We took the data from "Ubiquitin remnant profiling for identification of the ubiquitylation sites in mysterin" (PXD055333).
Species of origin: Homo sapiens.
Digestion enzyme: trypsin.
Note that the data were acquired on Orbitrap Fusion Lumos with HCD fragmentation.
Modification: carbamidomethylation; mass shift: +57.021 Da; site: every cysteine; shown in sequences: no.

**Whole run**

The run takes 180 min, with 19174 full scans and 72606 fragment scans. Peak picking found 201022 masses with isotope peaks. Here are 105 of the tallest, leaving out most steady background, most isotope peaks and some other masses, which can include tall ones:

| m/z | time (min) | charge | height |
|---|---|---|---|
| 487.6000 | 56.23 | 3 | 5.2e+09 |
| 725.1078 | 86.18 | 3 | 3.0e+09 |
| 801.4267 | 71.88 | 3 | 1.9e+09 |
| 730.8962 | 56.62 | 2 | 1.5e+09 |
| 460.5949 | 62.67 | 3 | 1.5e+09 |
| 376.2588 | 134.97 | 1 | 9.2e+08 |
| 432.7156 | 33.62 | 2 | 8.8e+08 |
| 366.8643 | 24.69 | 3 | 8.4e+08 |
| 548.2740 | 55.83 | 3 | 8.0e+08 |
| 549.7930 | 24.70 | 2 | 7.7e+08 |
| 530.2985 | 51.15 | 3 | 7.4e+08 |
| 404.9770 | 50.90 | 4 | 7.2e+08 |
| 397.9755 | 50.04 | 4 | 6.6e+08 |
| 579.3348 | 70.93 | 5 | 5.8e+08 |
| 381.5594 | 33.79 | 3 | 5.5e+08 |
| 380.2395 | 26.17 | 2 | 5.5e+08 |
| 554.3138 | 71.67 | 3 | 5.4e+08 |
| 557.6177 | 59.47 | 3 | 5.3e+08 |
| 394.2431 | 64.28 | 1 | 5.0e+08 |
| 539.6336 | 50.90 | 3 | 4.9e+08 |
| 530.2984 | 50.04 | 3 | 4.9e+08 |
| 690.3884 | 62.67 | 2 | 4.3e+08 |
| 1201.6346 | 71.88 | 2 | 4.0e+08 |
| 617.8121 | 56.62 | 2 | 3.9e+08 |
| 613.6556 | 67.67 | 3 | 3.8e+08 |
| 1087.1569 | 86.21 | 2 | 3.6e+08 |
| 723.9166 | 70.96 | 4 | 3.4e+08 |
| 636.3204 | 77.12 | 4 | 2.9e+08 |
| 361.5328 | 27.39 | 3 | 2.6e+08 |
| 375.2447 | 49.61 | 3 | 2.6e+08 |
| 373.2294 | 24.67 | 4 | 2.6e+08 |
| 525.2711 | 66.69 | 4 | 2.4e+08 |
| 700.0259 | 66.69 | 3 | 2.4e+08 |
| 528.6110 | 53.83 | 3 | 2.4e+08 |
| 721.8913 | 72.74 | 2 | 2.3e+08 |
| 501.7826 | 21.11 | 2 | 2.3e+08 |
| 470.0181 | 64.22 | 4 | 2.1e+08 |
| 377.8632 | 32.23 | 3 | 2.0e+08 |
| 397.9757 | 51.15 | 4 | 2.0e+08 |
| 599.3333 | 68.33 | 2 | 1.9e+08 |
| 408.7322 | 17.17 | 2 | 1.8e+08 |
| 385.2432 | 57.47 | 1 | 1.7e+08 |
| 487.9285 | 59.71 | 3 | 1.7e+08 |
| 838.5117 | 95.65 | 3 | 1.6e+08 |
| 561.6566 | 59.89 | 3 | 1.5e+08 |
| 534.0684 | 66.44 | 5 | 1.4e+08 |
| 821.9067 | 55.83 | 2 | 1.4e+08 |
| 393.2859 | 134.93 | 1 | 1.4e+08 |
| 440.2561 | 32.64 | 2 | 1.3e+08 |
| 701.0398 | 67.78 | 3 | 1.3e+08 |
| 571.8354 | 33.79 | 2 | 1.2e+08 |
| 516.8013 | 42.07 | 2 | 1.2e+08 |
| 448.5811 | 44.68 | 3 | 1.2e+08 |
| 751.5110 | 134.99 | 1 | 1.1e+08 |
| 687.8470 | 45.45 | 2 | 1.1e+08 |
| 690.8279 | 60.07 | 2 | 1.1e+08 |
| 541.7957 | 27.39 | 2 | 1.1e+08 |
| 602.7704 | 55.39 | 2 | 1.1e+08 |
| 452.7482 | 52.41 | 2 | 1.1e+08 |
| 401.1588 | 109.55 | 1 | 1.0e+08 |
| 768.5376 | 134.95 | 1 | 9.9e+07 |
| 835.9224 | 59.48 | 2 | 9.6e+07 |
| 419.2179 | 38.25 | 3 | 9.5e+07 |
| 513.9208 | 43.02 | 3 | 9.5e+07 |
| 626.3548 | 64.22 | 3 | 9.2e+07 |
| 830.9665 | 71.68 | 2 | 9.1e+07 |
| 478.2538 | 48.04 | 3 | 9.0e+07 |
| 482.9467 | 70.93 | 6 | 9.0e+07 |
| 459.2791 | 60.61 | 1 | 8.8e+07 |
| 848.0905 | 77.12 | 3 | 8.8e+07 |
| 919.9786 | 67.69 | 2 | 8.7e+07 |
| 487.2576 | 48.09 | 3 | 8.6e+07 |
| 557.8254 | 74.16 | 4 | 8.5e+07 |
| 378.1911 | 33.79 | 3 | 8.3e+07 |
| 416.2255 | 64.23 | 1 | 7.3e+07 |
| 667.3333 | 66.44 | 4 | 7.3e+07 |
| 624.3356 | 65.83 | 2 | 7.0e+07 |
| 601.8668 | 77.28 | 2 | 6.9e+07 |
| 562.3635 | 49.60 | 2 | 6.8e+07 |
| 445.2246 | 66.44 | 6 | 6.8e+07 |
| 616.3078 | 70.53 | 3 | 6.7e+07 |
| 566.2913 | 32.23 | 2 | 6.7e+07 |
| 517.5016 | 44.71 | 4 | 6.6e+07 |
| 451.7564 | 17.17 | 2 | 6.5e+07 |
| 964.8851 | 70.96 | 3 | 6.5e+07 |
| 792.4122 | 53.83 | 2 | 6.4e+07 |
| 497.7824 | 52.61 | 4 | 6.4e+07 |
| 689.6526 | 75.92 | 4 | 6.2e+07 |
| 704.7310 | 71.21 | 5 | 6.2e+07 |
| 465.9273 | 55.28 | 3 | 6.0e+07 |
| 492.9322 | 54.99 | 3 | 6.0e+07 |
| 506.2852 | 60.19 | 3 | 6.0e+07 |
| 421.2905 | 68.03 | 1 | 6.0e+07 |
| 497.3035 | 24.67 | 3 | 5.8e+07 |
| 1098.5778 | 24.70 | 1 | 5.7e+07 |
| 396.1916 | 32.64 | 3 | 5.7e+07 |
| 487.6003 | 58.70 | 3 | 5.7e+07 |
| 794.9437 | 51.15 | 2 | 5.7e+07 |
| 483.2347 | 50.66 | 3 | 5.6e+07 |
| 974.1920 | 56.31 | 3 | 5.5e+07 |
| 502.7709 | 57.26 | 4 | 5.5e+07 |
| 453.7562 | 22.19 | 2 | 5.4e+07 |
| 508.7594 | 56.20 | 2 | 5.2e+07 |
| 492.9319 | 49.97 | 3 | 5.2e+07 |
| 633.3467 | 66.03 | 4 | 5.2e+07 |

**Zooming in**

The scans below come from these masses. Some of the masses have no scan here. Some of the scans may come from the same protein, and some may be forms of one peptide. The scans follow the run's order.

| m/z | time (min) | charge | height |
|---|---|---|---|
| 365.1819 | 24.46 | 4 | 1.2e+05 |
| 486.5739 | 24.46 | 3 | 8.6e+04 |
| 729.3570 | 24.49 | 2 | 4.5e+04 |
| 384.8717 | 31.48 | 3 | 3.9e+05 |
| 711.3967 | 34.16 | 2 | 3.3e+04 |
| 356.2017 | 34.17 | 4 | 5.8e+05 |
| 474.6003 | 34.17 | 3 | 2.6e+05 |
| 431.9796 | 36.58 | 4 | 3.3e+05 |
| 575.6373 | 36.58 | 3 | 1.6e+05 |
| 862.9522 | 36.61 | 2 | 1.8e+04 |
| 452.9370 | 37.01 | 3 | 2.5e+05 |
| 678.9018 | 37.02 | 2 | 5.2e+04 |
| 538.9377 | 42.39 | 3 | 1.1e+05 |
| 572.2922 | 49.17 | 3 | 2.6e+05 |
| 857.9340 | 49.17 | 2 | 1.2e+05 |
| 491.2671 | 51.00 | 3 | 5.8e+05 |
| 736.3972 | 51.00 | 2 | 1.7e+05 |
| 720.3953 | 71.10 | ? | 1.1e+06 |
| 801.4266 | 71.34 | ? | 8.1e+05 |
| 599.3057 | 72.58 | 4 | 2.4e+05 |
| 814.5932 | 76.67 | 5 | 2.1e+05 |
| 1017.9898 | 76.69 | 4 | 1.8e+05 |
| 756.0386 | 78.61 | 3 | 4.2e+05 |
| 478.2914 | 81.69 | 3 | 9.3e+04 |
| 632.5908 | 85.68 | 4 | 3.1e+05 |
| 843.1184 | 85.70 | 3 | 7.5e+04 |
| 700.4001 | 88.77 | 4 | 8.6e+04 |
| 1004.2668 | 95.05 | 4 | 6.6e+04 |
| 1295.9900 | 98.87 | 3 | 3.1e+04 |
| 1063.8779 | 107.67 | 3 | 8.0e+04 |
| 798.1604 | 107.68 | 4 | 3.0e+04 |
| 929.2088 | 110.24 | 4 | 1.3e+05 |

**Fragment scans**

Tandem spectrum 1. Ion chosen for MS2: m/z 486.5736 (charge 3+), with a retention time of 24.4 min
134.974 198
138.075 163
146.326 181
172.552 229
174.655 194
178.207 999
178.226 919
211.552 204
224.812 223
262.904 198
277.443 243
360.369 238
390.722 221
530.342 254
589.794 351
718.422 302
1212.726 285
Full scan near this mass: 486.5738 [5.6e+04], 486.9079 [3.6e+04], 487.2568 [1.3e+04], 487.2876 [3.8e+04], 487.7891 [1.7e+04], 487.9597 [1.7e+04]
Marked peaks: y3 530.342 | y5 718.422 | y8++ 589.794
Likeliest peptide: AAHYCHSTLK(+114.04)R
Confidence: probable
From: KIF-binding protein (KIFBP, Q96EK5)

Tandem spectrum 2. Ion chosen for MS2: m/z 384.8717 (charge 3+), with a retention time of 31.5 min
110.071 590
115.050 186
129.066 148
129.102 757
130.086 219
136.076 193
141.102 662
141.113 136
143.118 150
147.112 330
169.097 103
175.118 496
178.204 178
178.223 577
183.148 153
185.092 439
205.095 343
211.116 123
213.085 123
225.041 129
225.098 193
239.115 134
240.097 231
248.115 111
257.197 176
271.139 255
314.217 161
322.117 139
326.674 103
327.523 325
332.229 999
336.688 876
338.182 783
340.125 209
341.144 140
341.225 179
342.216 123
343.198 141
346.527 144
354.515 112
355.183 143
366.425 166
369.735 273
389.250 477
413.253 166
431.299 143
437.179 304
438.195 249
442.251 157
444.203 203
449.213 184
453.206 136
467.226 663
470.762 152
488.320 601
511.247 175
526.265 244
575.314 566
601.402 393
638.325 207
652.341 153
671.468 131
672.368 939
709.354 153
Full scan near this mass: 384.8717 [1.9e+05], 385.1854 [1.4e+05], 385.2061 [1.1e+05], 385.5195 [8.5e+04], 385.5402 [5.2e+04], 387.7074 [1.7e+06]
Marked peaks: y1 147.112 | y2 389.250 | y3 488.320 | y4 601.402 | y5++ 369.735 | y6++ 413.253 | y7++ 470.762 | y8+++ 346.527 | b2 213.085 | y1-H2O 129.102 | y1-NH3 130.086 | a2 185.092 | int DSH-H2O 322.117 | int SHI 338.182 | int DSH 340.125 | int PDSH 437.179 | int DSHI 453.206 | immonium H 110.071
Likeliest peptide: DPDSHIVK(+114.04)K
Confidence: secure
From: KIF-binding protein (KIFBP, Q96EK5)

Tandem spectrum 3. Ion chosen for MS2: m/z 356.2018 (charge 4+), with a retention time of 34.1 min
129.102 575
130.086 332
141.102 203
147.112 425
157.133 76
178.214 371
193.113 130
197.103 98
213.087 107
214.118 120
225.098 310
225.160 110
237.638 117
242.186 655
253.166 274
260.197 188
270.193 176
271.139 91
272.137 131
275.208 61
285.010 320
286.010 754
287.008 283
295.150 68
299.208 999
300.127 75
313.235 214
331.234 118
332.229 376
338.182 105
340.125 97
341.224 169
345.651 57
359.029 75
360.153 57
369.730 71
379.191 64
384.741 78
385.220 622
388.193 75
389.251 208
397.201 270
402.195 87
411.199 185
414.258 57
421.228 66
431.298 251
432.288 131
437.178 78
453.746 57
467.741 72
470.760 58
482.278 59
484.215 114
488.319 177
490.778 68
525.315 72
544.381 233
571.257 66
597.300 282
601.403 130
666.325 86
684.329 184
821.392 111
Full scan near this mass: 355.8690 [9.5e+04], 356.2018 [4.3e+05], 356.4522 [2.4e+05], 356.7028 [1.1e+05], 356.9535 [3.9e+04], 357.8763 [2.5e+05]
Compared with scan 2, this peptide measures about 269.18 Da heavier. Recurring here: scan 2's y1, y2, y3, y4, y5++ and y7++. Shifted by that mass: that scan's b2 to 482.278 (b4 here).
Marked peaks: y1 147.112 | y2 389.251 | y3 488.319 | y4 601.403 | y5++ 369.730 | y7++ 470.760 | b2 270.193 | b3 385.220 | b3++ 193.113 | b4 482.278 | b5 597.300 | b6 684.329 | b7 821.392 | b7++ 411.199 | b8++ 467.741 | y1-H2O 129.102 | y1-NH3 130.086 | b2-NH3 253.166 | b6-H2O 666.325 | b7-H2O++ 402.195 | int SHI 338.182 | int DSH 340.125 | int PDSH 437.178 | int RDPD 484.215
Likeliest peptide: LRDPDSHIVK(+114.04)K
Confidence: secure
From: KIF-binding protein (KIFBP, Q96EK5)

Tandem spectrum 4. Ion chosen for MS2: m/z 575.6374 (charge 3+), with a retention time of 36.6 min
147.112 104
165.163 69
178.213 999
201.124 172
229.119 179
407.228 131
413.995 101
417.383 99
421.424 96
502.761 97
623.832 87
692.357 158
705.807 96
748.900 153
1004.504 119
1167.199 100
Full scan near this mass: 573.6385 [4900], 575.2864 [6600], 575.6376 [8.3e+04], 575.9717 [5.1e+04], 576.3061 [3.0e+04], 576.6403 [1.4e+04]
Marked peaks: y1 147.112 | y3 407.228 | y7 1004.504 | y7++ 502.761 | y9++ 623.832 | y10++ 692.357 | y11++ 748.900 | b2 229.119 | a2 201.124
Likeliest peptide: VELHKNPEK(+114.04)EPYK
Confidence: uncertain
Not ruled out: VELHK(+114.04)NPEKEPYK, uncertain
The fragments leave the site open.
From: KIF-binding protein (KIFBP, Q96EK5)

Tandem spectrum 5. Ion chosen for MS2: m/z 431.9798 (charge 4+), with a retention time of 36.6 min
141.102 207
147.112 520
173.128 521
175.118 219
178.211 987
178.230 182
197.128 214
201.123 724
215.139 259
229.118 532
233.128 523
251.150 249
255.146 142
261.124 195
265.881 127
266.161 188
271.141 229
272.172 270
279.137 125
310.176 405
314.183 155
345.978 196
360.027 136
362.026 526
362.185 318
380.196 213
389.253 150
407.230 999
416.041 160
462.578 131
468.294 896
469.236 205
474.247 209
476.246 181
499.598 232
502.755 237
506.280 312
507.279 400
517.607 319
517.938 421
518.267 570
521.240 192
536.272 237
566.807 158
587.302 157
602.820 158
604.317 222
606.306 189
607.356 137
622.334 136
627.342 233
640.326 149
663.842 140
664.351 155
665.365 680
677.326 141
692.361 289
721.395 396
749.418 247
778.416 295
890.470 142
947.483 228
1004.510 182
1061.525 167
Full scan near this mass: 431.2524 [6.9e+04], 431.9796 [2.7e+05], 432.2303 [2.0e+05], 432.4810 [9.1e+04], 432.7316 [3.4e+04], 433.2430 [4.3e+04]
Marked peaks: y1 147.112 | y2 310.176 | y3 407.230 | y4 536.272 | y5 778.416 | y7 1004.510 | y7++ 502.755 | y10++ 692.361 | y11+++ 499.598 | b2 229.118 | b5 607.356 | b6 721.395 | b8 947.483 | b8++ 474.247 | y4-H2O 518.267 | a2 201.123
Likeliest peptide: VELHKNPEK(+114.04)EPYK
Confidence: secure
From: KIF-binding protein (KIFBP, Q96EK5)

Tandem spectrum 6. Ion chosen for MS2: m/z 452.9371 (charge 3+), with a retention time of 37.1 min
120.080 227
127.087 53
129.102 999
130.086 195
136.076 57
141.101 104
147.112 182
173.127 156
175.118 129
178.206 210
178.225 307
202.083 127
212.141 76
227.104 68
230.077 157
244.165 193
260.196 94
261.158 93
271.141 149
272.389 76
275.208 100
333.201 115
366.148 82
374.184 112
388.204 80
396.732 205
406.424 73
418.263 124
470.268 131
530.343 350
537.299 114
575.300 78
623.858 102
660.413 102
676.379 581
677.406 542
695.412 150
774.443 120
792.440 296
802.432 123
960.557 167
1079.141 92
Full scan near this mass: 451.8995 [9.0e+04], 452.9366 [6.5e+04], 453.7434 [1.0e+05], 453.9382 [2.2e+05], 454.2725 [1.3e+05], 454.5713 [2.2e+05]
Marked peaks: y1 147.112 | y2 260.196 | y4 418.263 | y6 774.443 | b4 470.268 | y1-H2O 129.102 | y1-NH3 130.086
Likeliest peptide: KINNLNK(+114.04)SALK
Confidence: probable
From: KIF-binding protein (KIFBP, Q96EK5)

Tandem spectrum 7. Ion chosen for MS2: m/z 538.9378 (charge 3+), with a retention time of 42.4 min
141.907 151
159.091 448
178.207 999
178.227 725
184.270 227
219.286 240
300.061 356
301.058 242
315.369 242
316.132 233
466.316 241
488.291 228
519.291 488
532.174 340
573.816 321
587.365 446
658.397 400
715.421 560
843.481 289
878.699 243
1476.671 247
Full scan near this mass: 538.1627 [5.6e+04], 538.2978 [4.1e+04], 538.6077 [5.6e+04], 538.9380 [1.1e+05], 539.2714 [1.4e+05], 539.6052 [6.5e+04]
Marked peaks: y3 488.291 | y4 587.365 | y5 658.397 | y6 715.421 | y7 843.481 | immonium W 159.091
Likeliest peptide: EAWEQQQGAVAK(+114.04)R
Confidence: probable
From: Nucleolar protein 9 (NOP9, Q86U38)

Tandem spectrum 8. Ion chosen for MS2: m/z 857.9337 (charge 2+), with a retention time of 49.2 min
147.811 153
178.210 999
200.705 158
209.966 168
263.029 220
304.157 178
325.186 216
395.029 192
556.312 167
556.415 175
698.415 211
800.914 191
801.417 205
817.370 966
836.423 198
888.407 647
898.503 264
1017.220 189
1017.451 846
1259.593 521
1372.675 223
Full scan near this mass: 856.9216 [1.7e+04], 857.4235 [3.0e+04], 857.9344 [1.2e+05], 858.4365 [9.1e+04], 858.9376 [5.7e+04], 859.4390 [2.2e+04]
Marked peaks: y2 304.157 | y7 817.370 | y8 888.407 | y9 1017.451 | y10 1259.593 | y11 1372.675 | b6 698.415 | b8 898.503 | b4-H2O 325.186 | int ALK(+114.04)E 556.312
Likeliest peptide: ALSALK(+114.04)EAPETGEER
Confidence: probable
From: Nucleolar protein 9 (NOP9, Q86U38)

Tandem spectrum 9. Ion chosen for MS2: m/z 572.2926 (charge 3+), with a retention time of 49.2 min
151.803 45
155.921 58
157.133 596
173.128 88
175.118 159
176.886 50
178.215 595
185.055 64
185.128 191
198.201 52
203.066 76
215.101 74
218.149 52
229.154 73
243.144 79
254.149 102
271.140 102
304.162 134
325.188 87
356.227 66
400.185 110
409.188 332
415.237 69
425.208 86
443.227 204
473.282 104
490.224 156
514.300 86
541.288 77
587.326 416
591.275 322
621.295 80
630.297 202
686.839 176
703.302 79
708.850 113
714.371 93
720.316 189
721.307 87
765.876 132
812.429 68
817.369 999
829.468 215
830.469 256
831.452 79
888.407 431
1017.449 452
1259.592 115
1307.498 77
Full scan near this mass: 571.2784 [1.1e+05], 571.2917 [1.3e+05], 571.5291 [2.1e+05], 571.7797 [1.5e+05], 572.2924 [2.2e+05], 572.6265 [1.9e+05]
Same neutral mass as scan 8, at another charge and at about the same time. Recurring here: scan 8's y2, y7, y8, y9 and y10.
Marked peaks: y1 175.118 | y2 304.162 | y4 490.224 | y5 591.275 | y6 720.316 | y7 817.369 | y7++ 409.188 | y8 888.407 | y9 1017.449 | y10 1259.592 | y10++ 630.297 | y11++ 686.839 | y13++ 765.876 | b2 185.128 | y7-H2O++ 400.185 | y10-H2O++ 621.295 | b3-H2O 254.149 | b4-H2O 325.188 | a2 157.133 | int LK(+114.04) 356.227 | int K(+114.04)EA 443.227 | int SALK(+114.04) 514.300
Likeliest peptide: ALSALK(+114.04)EAPETGEER
Confidence: secure
From: Nucleolar protein 9 (NOP9, Q86U38)

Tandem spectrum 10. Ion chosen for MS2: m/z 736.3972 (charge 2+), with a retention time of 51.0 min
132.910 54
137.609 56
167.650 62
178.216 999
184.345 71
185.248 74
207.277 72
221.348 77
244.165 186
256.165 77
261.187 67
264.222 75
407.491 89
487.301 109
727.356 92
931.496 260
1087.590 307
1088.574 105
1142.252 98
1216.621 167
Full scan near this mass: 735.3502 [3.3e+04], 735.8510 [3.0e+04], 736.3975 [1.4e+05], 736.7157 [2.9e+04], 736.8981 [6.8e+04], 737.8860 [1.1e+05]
Marked peaks: y4 487.301 | y7 931.496 | y9 1087.590 | y10 1216.621 | b3 256.165
Likeliest peptide: AALEGVSK(+114.04)DLQAR
Confidence: probable
From: E3 ubiquitin-protein ligase TRIM32 (TRIM32, Q13049)

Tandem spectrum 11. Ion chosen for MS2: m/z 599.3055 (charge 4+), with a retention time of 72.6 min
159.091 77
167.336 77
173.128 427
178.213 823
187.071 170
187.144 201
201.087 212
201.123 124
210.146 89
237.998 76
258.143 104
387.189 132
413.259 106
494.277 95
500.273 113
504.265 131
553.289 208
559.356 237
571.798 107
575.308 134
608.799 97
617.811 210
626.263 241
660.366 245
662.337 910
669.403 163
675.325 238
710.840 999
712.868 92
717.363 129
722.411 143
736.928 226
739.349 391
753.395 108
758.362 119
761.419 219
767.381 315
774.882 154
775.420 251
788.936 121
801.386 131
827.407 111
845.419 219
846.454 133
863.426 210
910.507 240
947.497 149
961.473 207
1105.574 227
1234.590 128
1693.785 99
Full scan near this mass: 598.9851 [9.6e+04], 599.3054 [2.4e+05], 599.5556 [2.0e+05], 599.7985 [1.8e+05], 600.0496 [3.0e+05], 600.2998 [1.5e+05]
Marked peaks: y4 504.265 | y5 575.308 | y6 662.337 | y7 775.420 | y8 846.454 | y9 961.473 | y11 1234.590 | y11++ 617.811 | y13++ 710.840 | b5 669.403 | b12++ 717.363 | b13++ 774.882 | y2-H2O 258.143 | y3-H2O 387.189 | y11-H2O++ 608.799 | b10-H2O++ 571.798 | b14-H2O++ 801.386
Likeliest peptide: KK(+114.04)AVQFGTGELCDAISAVEEK
Confidence: uncertain
Not ruled out: K(+114.04)KAVQFGTGELCDAISAVEEK, outside chance
The fragments leave the site open.
From: KIF-binding protein (KIFBP, Q96EK5)

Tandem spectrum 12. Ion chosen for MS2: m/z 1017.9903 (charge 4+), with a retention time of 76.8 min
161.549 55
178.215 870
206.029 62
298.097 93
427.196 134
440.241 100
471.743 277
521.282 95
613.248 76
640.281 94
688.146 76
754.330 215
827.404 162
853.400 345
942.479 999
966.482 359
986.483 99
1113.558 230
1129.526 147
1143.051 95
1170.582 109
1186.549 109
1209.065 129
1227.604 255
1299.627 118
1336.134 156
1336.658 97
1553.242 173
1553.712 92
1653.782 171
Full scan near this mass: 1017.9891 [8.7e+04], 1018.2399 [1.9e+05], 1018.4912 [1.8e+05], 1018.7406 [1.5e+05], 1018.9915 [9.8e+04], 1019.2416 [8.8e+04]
Marked peaks: y3 440.241 | y7 942.479 | y7++ 471.743 | y8++ 521.282 | y10 1227.604 | y14 1653.782 | y14++ 827.404 | y20++ 1129.526 | b2 298.097 | b6 640.281 | b7 754.330 | b8 853.400 | b8++ 427.196 | b9 966.482 | b10 1113.558 | b11 1170.582 | int PEAEGE 613.248
Likeliest peptide: HCLSAANVIFGQTGK(+114.04)ISATEDTPEAEGEVPELYHQR
Confidence: probable
From: KIF-binding protein (KIFBP, Q96EK5)

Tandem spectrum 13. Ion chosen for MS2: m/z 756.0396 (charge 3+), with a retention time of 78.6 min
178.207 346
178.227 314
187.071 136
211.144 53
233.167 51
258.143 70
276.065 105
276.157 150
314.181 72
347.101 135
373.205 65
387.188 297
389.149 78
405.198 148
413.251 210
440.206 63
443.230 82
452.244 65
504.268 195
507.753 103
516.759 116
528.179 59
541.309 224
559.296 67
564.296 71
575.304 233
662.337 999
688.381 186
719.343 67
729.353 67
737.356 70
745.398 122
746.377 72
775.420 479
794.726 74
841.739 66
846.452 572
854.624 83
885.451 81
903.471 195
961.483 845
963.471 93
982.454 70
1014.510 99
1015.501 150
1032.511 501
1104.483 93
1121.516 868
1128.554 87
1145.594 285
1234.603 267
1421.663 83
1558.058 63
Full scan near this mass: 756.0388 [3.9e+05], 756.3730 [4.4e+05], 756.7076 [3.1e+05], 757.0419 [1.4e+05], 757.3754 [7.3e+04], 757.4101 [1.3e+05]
Marked peaks: y2 276.157 | y3 405.198 | y4 504.268 | y5 575.304 | y6 662.337 | y7 775.420 | y9 961.483 | y10 1121.516 | y11 1234.603 | b2 314.181 | b3 413.251 | b4 541.309 | b5 688.381 | b6 745.398 | b6++ 373.205 | b7 846.452 | b8 903.471 | b8++ 452.244 | b9 1032.511 | b9++ 516.759 | b10 1145.594 | y2-H2O 258.143 | y3-H2O 387.188 | y10-NH3 1104.483 | b8-H2O 885.451 | b8-H2O++ 443.230 | b9-H2O 1014.510 | b9-H2O++ 507.753 | b10-NH3 1128.554 | b10-H2O++ 564.296 | int GE 187.071 | int CD 276.065 | int CDA 347.101 | int LCD 389.149
Likeliest peptide: K(+114.04)AVQFGTGELCDAISAVEEK
Confidence: secure
From: KIF-binding protein (KIFBP, Q96EK5)

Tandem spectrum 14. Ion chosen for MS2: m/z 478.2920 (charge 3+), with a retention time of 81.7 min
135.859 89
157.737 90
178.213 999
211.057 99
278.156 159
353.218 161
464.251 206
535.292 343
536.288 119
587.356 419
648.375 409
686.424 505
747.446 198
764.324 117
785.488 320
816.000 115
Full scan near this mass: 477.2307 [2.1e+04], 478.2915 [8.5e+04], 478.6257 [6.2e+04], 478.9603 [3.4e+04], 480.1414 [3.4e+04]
Marked peaks: y2 278.156 | y4 464.251 | y5 535.292 | y6 648.375 | y7 747.446 | b5 587.356 | b6 686.424 | b7 785.488
Likeliest peptide: KPITFVVLASVMK
Confidence: secure
From: RNA N(6)-adenosine-methyltransferase METTL16 (METTL16, Q86W50)

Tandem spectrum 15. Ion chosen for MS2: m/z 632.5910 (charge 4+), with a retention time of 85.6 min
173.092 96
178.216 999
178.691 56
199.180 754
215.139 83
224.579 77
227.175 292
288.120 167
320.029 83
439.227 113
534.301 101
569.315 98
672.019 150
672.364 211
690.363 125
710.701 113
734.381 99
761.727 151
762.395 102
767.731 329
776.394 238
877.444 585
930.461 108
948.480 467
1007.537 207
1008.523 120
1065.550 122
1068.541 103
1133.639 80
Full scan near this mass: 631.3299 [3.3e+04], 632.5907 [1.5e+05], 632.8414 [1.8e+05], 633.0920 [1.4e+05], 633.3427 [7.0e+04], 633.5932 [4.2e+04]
Marked peaks: y6 776.394 | y7 877.444 | y7++ 439.227 | y8 948.480 | y16++ 1007.537 | y19+++ 767.731 | b2 227.175 | a2 199.180 | int TA 173.092 | int IT 215.139 | int TAD 288.120
Likeliest peptide: IITADPK(+114.04)KELENLATSLEHYK
Confidence: uncertain
Not ruled out: IITADPKK(+114.04)ELENLATSLEHYK, outside chance
The fragments leave the site open.
From: KIF-binding protein (KIFBP, Q96EK5)

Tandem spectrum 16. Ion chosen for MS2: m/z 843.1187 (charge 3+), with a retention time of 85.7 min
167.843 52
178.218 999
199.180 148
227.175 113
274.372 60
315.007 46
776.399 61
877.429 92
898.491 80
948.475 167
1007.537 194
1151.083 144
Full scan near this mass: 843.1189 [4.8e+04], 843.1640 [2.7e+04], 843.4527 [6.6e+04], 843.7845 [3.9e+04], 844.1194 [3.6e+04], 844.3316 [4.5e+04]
Marked peaks: y6 776.399 | y7 877.429 | y8 948.475 | y16++ 1007.537 | y19++ 1151.083 | b2 227.175 | a2 199.180
Likeliest peptide: IITADPK(+114.04)KELENLATSLEHYK
Confidence: uncertain
Not ruled out: IITADPKK(+114.04)ELENLATSLEHYK, outside chance
The fragments leave the site open.
From: KIF-binding protein (KIFBP, Q96EK5)

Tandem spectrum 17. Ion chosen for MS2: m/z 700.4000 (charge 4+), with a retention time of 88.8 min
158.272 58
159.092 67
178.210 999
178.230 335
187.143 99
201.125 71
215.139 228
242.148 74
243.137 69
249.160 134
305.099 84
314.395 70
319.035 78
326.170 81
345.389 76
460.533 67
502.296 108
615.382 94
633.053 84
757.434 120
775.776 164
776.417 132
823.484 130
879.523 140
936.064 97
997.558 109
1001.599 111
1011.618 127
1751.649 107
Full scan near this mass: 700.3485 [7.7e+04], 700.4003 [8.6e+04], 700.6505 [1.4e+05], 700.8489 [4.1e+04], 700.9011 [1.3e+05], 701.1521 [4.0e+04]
Marked peaks: y5 502.296 | y6 615.382 | y16++ 879.523 | y17++ 936.064 | b2 243.137 | b3-H2O 326.170 | a2 215.139
Likeliest peptide: ELTLQDVELLK(+114.04)VGHVGPLQIGQAVK
Confidence: uncertain
From: E3 ubiquitin-protein ligase TRIM32 (TRIM32, Q13049), if the peptide is right

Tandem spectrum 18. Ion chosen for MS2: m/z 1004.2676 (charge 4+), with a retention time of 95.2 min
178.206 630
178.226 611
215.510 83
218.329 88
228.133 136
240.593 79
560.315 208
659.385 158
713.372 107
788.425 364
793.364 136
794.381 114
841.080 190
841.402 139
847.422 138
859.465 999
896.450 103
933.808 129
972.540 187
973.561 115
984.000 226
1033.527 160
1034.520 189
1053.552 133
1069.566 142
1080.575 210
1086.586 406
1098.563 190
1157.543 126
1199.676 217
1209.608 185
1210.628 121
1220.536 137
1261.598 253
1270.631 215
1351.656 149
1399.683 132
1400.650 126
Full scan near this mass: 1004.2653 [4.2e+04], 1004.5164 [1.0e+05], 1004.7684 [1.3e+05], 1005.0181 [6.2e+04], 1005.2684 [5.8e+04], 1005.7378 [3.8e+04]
Marked peaks: y5 560.315 | y6 659.385 | y7 788.425 | y8 859.465 | y9 972.540 | y10 1086.586 | y11 1199.676 | b10 1080.575 | b11 1209.608 | b17++ 984.000 | b18++ 1033.527 | b23++ 1351.656 | y10-NH3 1069.566 | b22-NH3++ 1261.598 | b24-NH3++ 1399.683 | int QV 228.133
Likeliest peptide: KFFTGSLAEVEK(+114.04)SNSQVVEEQSYLLNIAEVQAVSR
Confidence: probable
From: E3 ubiquitin-protein ligase TRIM32 (TRIM32, Q13049)

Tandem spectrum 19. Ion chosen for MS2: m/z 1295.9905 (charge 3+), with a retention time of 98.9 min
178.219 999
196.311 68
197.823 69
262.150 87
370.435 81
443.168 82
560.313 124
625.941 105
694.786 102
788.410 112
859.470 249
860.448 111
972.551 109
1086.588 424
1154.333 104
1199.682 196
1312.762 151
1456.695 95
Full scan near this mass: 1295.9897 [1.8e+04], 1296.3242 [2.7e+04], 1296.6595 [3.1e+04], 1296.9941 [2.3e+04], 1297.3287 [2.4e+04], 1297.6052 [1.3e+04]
Against scan 18, this peptide measures about 128.09 Da lighter. Recurring here: scan 18's y5, y7, y8, y9, y10 and y11.
Marked peaks: y2 262.150 | y5 560.313 | y7 788.410 | y8 859.470 | y9 972.551 | y10 1086.588 | y11 1199.682 | y12 1312.762
Likeliest peptide: FFTGSLAEVEK(+114.04)SNSQVVEEQSYLLNIAEVQAVSR
Confidence: uncertain
From: E3 ubiquitin-protein ligase TRIM32 (TRIM32, Q13049), if the peptide is right

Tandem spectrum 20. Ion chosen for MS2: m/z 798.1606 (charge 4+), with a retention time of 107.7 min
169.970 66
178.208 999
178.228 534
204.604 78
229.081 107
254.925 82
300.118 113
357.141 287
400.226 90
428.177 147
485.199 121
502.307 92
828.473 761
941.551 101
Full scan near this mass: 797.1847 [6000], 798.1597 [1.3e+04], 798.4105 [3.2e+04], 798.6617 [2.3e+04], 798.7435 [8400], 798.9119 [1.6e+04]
Marked peaks: y4 400.226 | y8 828.473 | y9 941.551 | b2 229.081 | b3 300.118 | b4 357.141 | b5 428.177 | b6 485.199
Likeliest peptide: (+42.01)-GEAGAGAGASGGPEASPEAEVVK(+114.04)LLPFLAPGAR
Confidence: probable
From: Protein HGH1 homolog (HGH1, Q9BTY7)

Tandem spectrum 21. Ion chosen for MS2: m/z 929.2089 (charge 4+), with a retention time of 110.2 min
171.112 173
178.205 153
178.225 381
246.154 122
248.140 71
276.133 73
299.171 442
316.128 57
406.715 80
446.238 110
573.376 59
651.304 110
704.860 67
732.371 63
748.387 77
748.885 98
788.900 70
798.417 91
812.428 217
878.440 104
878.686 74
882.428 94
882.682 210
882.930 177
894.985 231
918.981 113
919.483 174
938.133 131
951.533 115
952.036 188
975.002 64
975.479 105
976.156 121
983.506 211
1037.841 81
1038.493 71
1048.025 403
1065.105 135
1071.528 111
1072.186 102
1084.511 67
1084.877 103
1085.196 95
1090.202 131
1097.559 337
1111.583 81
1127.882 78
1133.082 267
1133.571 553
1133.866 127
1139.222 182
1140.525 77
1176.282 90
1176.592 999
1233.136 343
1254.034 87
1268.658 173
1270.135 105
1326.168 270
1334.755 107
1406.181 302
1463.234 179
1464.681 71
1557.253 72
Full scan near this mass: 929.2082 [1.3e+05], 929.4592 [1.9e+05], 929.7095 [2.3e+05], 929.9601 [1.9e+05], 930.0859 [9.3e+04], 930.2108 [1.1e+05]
Marked peaks: y2 246.154 | y5 651.304 | y11++ 704.860 | y12++ 748.387 | y14++ 918.981 | y15++ 983.506 | y16++ 1048.025 | y17++ 1097.559 | y18++ 1133.082 | y19++ 1176.592 | y20++ 1233.136 | y21++ 1268.658 | y22++ 1326.168 | y23++ 1406.181 | y24+++ 975.479 | y28+++ 1090.202 | y29+++ 1139.222 | b2 171.112 | b3 299.171 | b4 446.238 | y13-H2O++ 788.900 | y15-NH3++ 975.002 | int QF-CO 248.140 | int QF 276.133 | y12++ isotope 748.885 | y14++ isotope 919.483
Likeliest peptide: AVQFGTGELCDAISAVEEK(+114.04)VSYLRPLDFEEAR
Confidence: secure
From: KIF-binding protein (KIFBP, Q96EK5)

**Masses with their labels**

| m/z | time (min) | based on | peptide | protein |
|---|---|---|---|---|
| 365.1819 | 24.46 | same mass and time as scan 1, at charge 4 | AAHYCHSTLK(+114.04)R | KIFBP |
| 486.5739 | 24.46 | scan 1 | AAHYCHSTLK(+114.04)R | KIFBP |
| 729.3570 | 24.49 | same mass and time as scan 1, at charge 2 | AAHYCHSTLK(+114.04)R | KIFBP |
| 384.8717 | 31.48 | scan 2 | DPDSHIVK(+114.04)K | KIFBP |
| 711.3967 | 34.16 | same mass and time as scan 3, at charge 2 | LRDPDSHIVK(+114.04)K | KIFBP |
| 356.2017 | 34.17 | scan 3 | LRDPDSHIVK(+114.04)K | KIFBP |
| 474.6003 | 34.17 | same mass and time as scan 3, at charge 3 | LRDPDSHIVK(+114.04)K | KIFBP |
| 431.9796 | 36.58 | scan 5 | VELHKNPEK(+114.04)EPYK | KIFBP |
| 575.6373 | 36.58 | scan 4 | VELHKNPEK(+114.04)EPYK (site uncertain) | KIFBP |
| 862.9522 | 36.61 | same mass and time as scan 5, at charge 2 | VELHKNPEK(+114.04)EPYK | KIFBP |
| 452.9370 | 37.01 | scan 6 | KINNLNK(+114.04)SALK | KIFBP |
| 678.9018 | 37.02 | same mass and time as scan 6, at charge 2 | KINNLNK(+114.04)SALK | KIFBP |
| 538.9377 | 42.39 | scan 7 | EAWEQQQGAVAK(+114.04)R | NOP9 |
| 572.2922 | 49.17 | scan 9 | ALSALK(+114.04)EAPETGEER | NOP9 |
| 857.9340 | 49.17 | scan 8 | ALSALK(+114.04)EAPETGEER | NOP9 |
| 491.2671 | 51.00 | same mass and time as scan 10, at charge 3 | AALEGVSK(+114.04)DLQAR | TRIM32 |
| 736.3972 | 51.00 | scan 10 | AALEGVSK(+114.04)DLQAR | TRIM32 |
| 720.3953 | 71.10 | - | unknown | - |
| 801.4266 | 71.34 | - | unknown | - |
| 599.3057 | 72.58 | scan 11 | KK(+114.04)AVQFGTGELCDAISAVEEK (site uncertain) | KIFBP |
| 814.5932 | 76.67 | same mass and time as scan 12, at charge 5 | HCLSAANVIFGQTGK(+114.04)ISATEDTPEAEGEVPELYHQR | KIFBP |
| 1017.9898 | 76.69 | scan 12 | HCLSAANVIFGQTGK(+114.04)ISATEDTPEAEGEVPELYHQR | KIFBP |
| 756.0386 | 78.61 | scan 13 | K(+114.04)AVQFGTGELCDAISAVEEK | KIFBP |
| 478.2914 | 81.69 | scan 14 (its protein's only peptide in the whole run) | KPITFVVLASVMK | METTL16 (rests on one peptide) |
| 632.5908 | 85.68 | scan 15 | IITADPK(+114.04)KELENLATSLEHYK (site uncertain) | KIFBP |
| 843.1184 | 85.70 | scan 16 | IITADPK(+114.04)KELENLATSLEHYK (site uncertain) | KIFBP |
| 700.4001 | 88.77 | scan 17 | ELTLQDVELLK(+114.04)VGHVGPLQIGQAVK (uncertain) | TRIM32, if the peptide is right |
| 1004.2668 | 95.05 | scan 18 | KFFTGSLAEVEK(+114.04)SNSQVVEEQSYLLNIAEVQAVSR | TRIM32 |
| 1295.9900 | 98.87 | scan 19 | FFTGSLAEVEK(+114.04)SNSQVVEEQSYLLNIAEVQAVSR (uncertain) | TRIM32, if the peptide is right |
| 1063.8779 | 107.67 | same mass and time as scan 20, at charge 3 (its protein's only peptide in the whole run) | (+42.01)-GEAGAGAGASGGPEASPEAEVVK(+114.04)LLPFLAPGAR | HGH1 (rests on one peptide) |
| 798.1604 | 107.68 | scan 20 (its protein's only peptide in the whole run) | (+42.01)-GEAGAGAGASGGPEASPEAEVVK(+114.04)LLPFLAPGAR | HGH1 (rests on one peptide) |
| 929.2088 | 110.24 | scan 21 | AVQFGTGELCDAISAVEEK(+114.04)VSYLRPLDFEEAR | KIFBP |

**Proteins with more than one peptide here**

- Scans 1, 2, 3, 4, 5, 6, 11, 12, 13, 15, 16 and 21: 10 peptides of KIF-binding protein (KIFBP, Q96EK5). These scans cover residues 22-34, 227-237, 271-306, 360-393, 495-515 and 557-577 of its 621 residues.
- Scans 7, 8 and 9: 2 peptides of Nucleolar protein 9 (NOP9, Q86U38). These scans cover residues 68-82 and 614-626 of its 636 residues.
- Scans 10 and 18: 2 peptides of E3 ubiquitin-protein ligase TRIM32 (TRIM32, Q13049). These scans cover residues 168-180 and 204-238 of its 653 residues. Scans 17 and 19 may belong here too.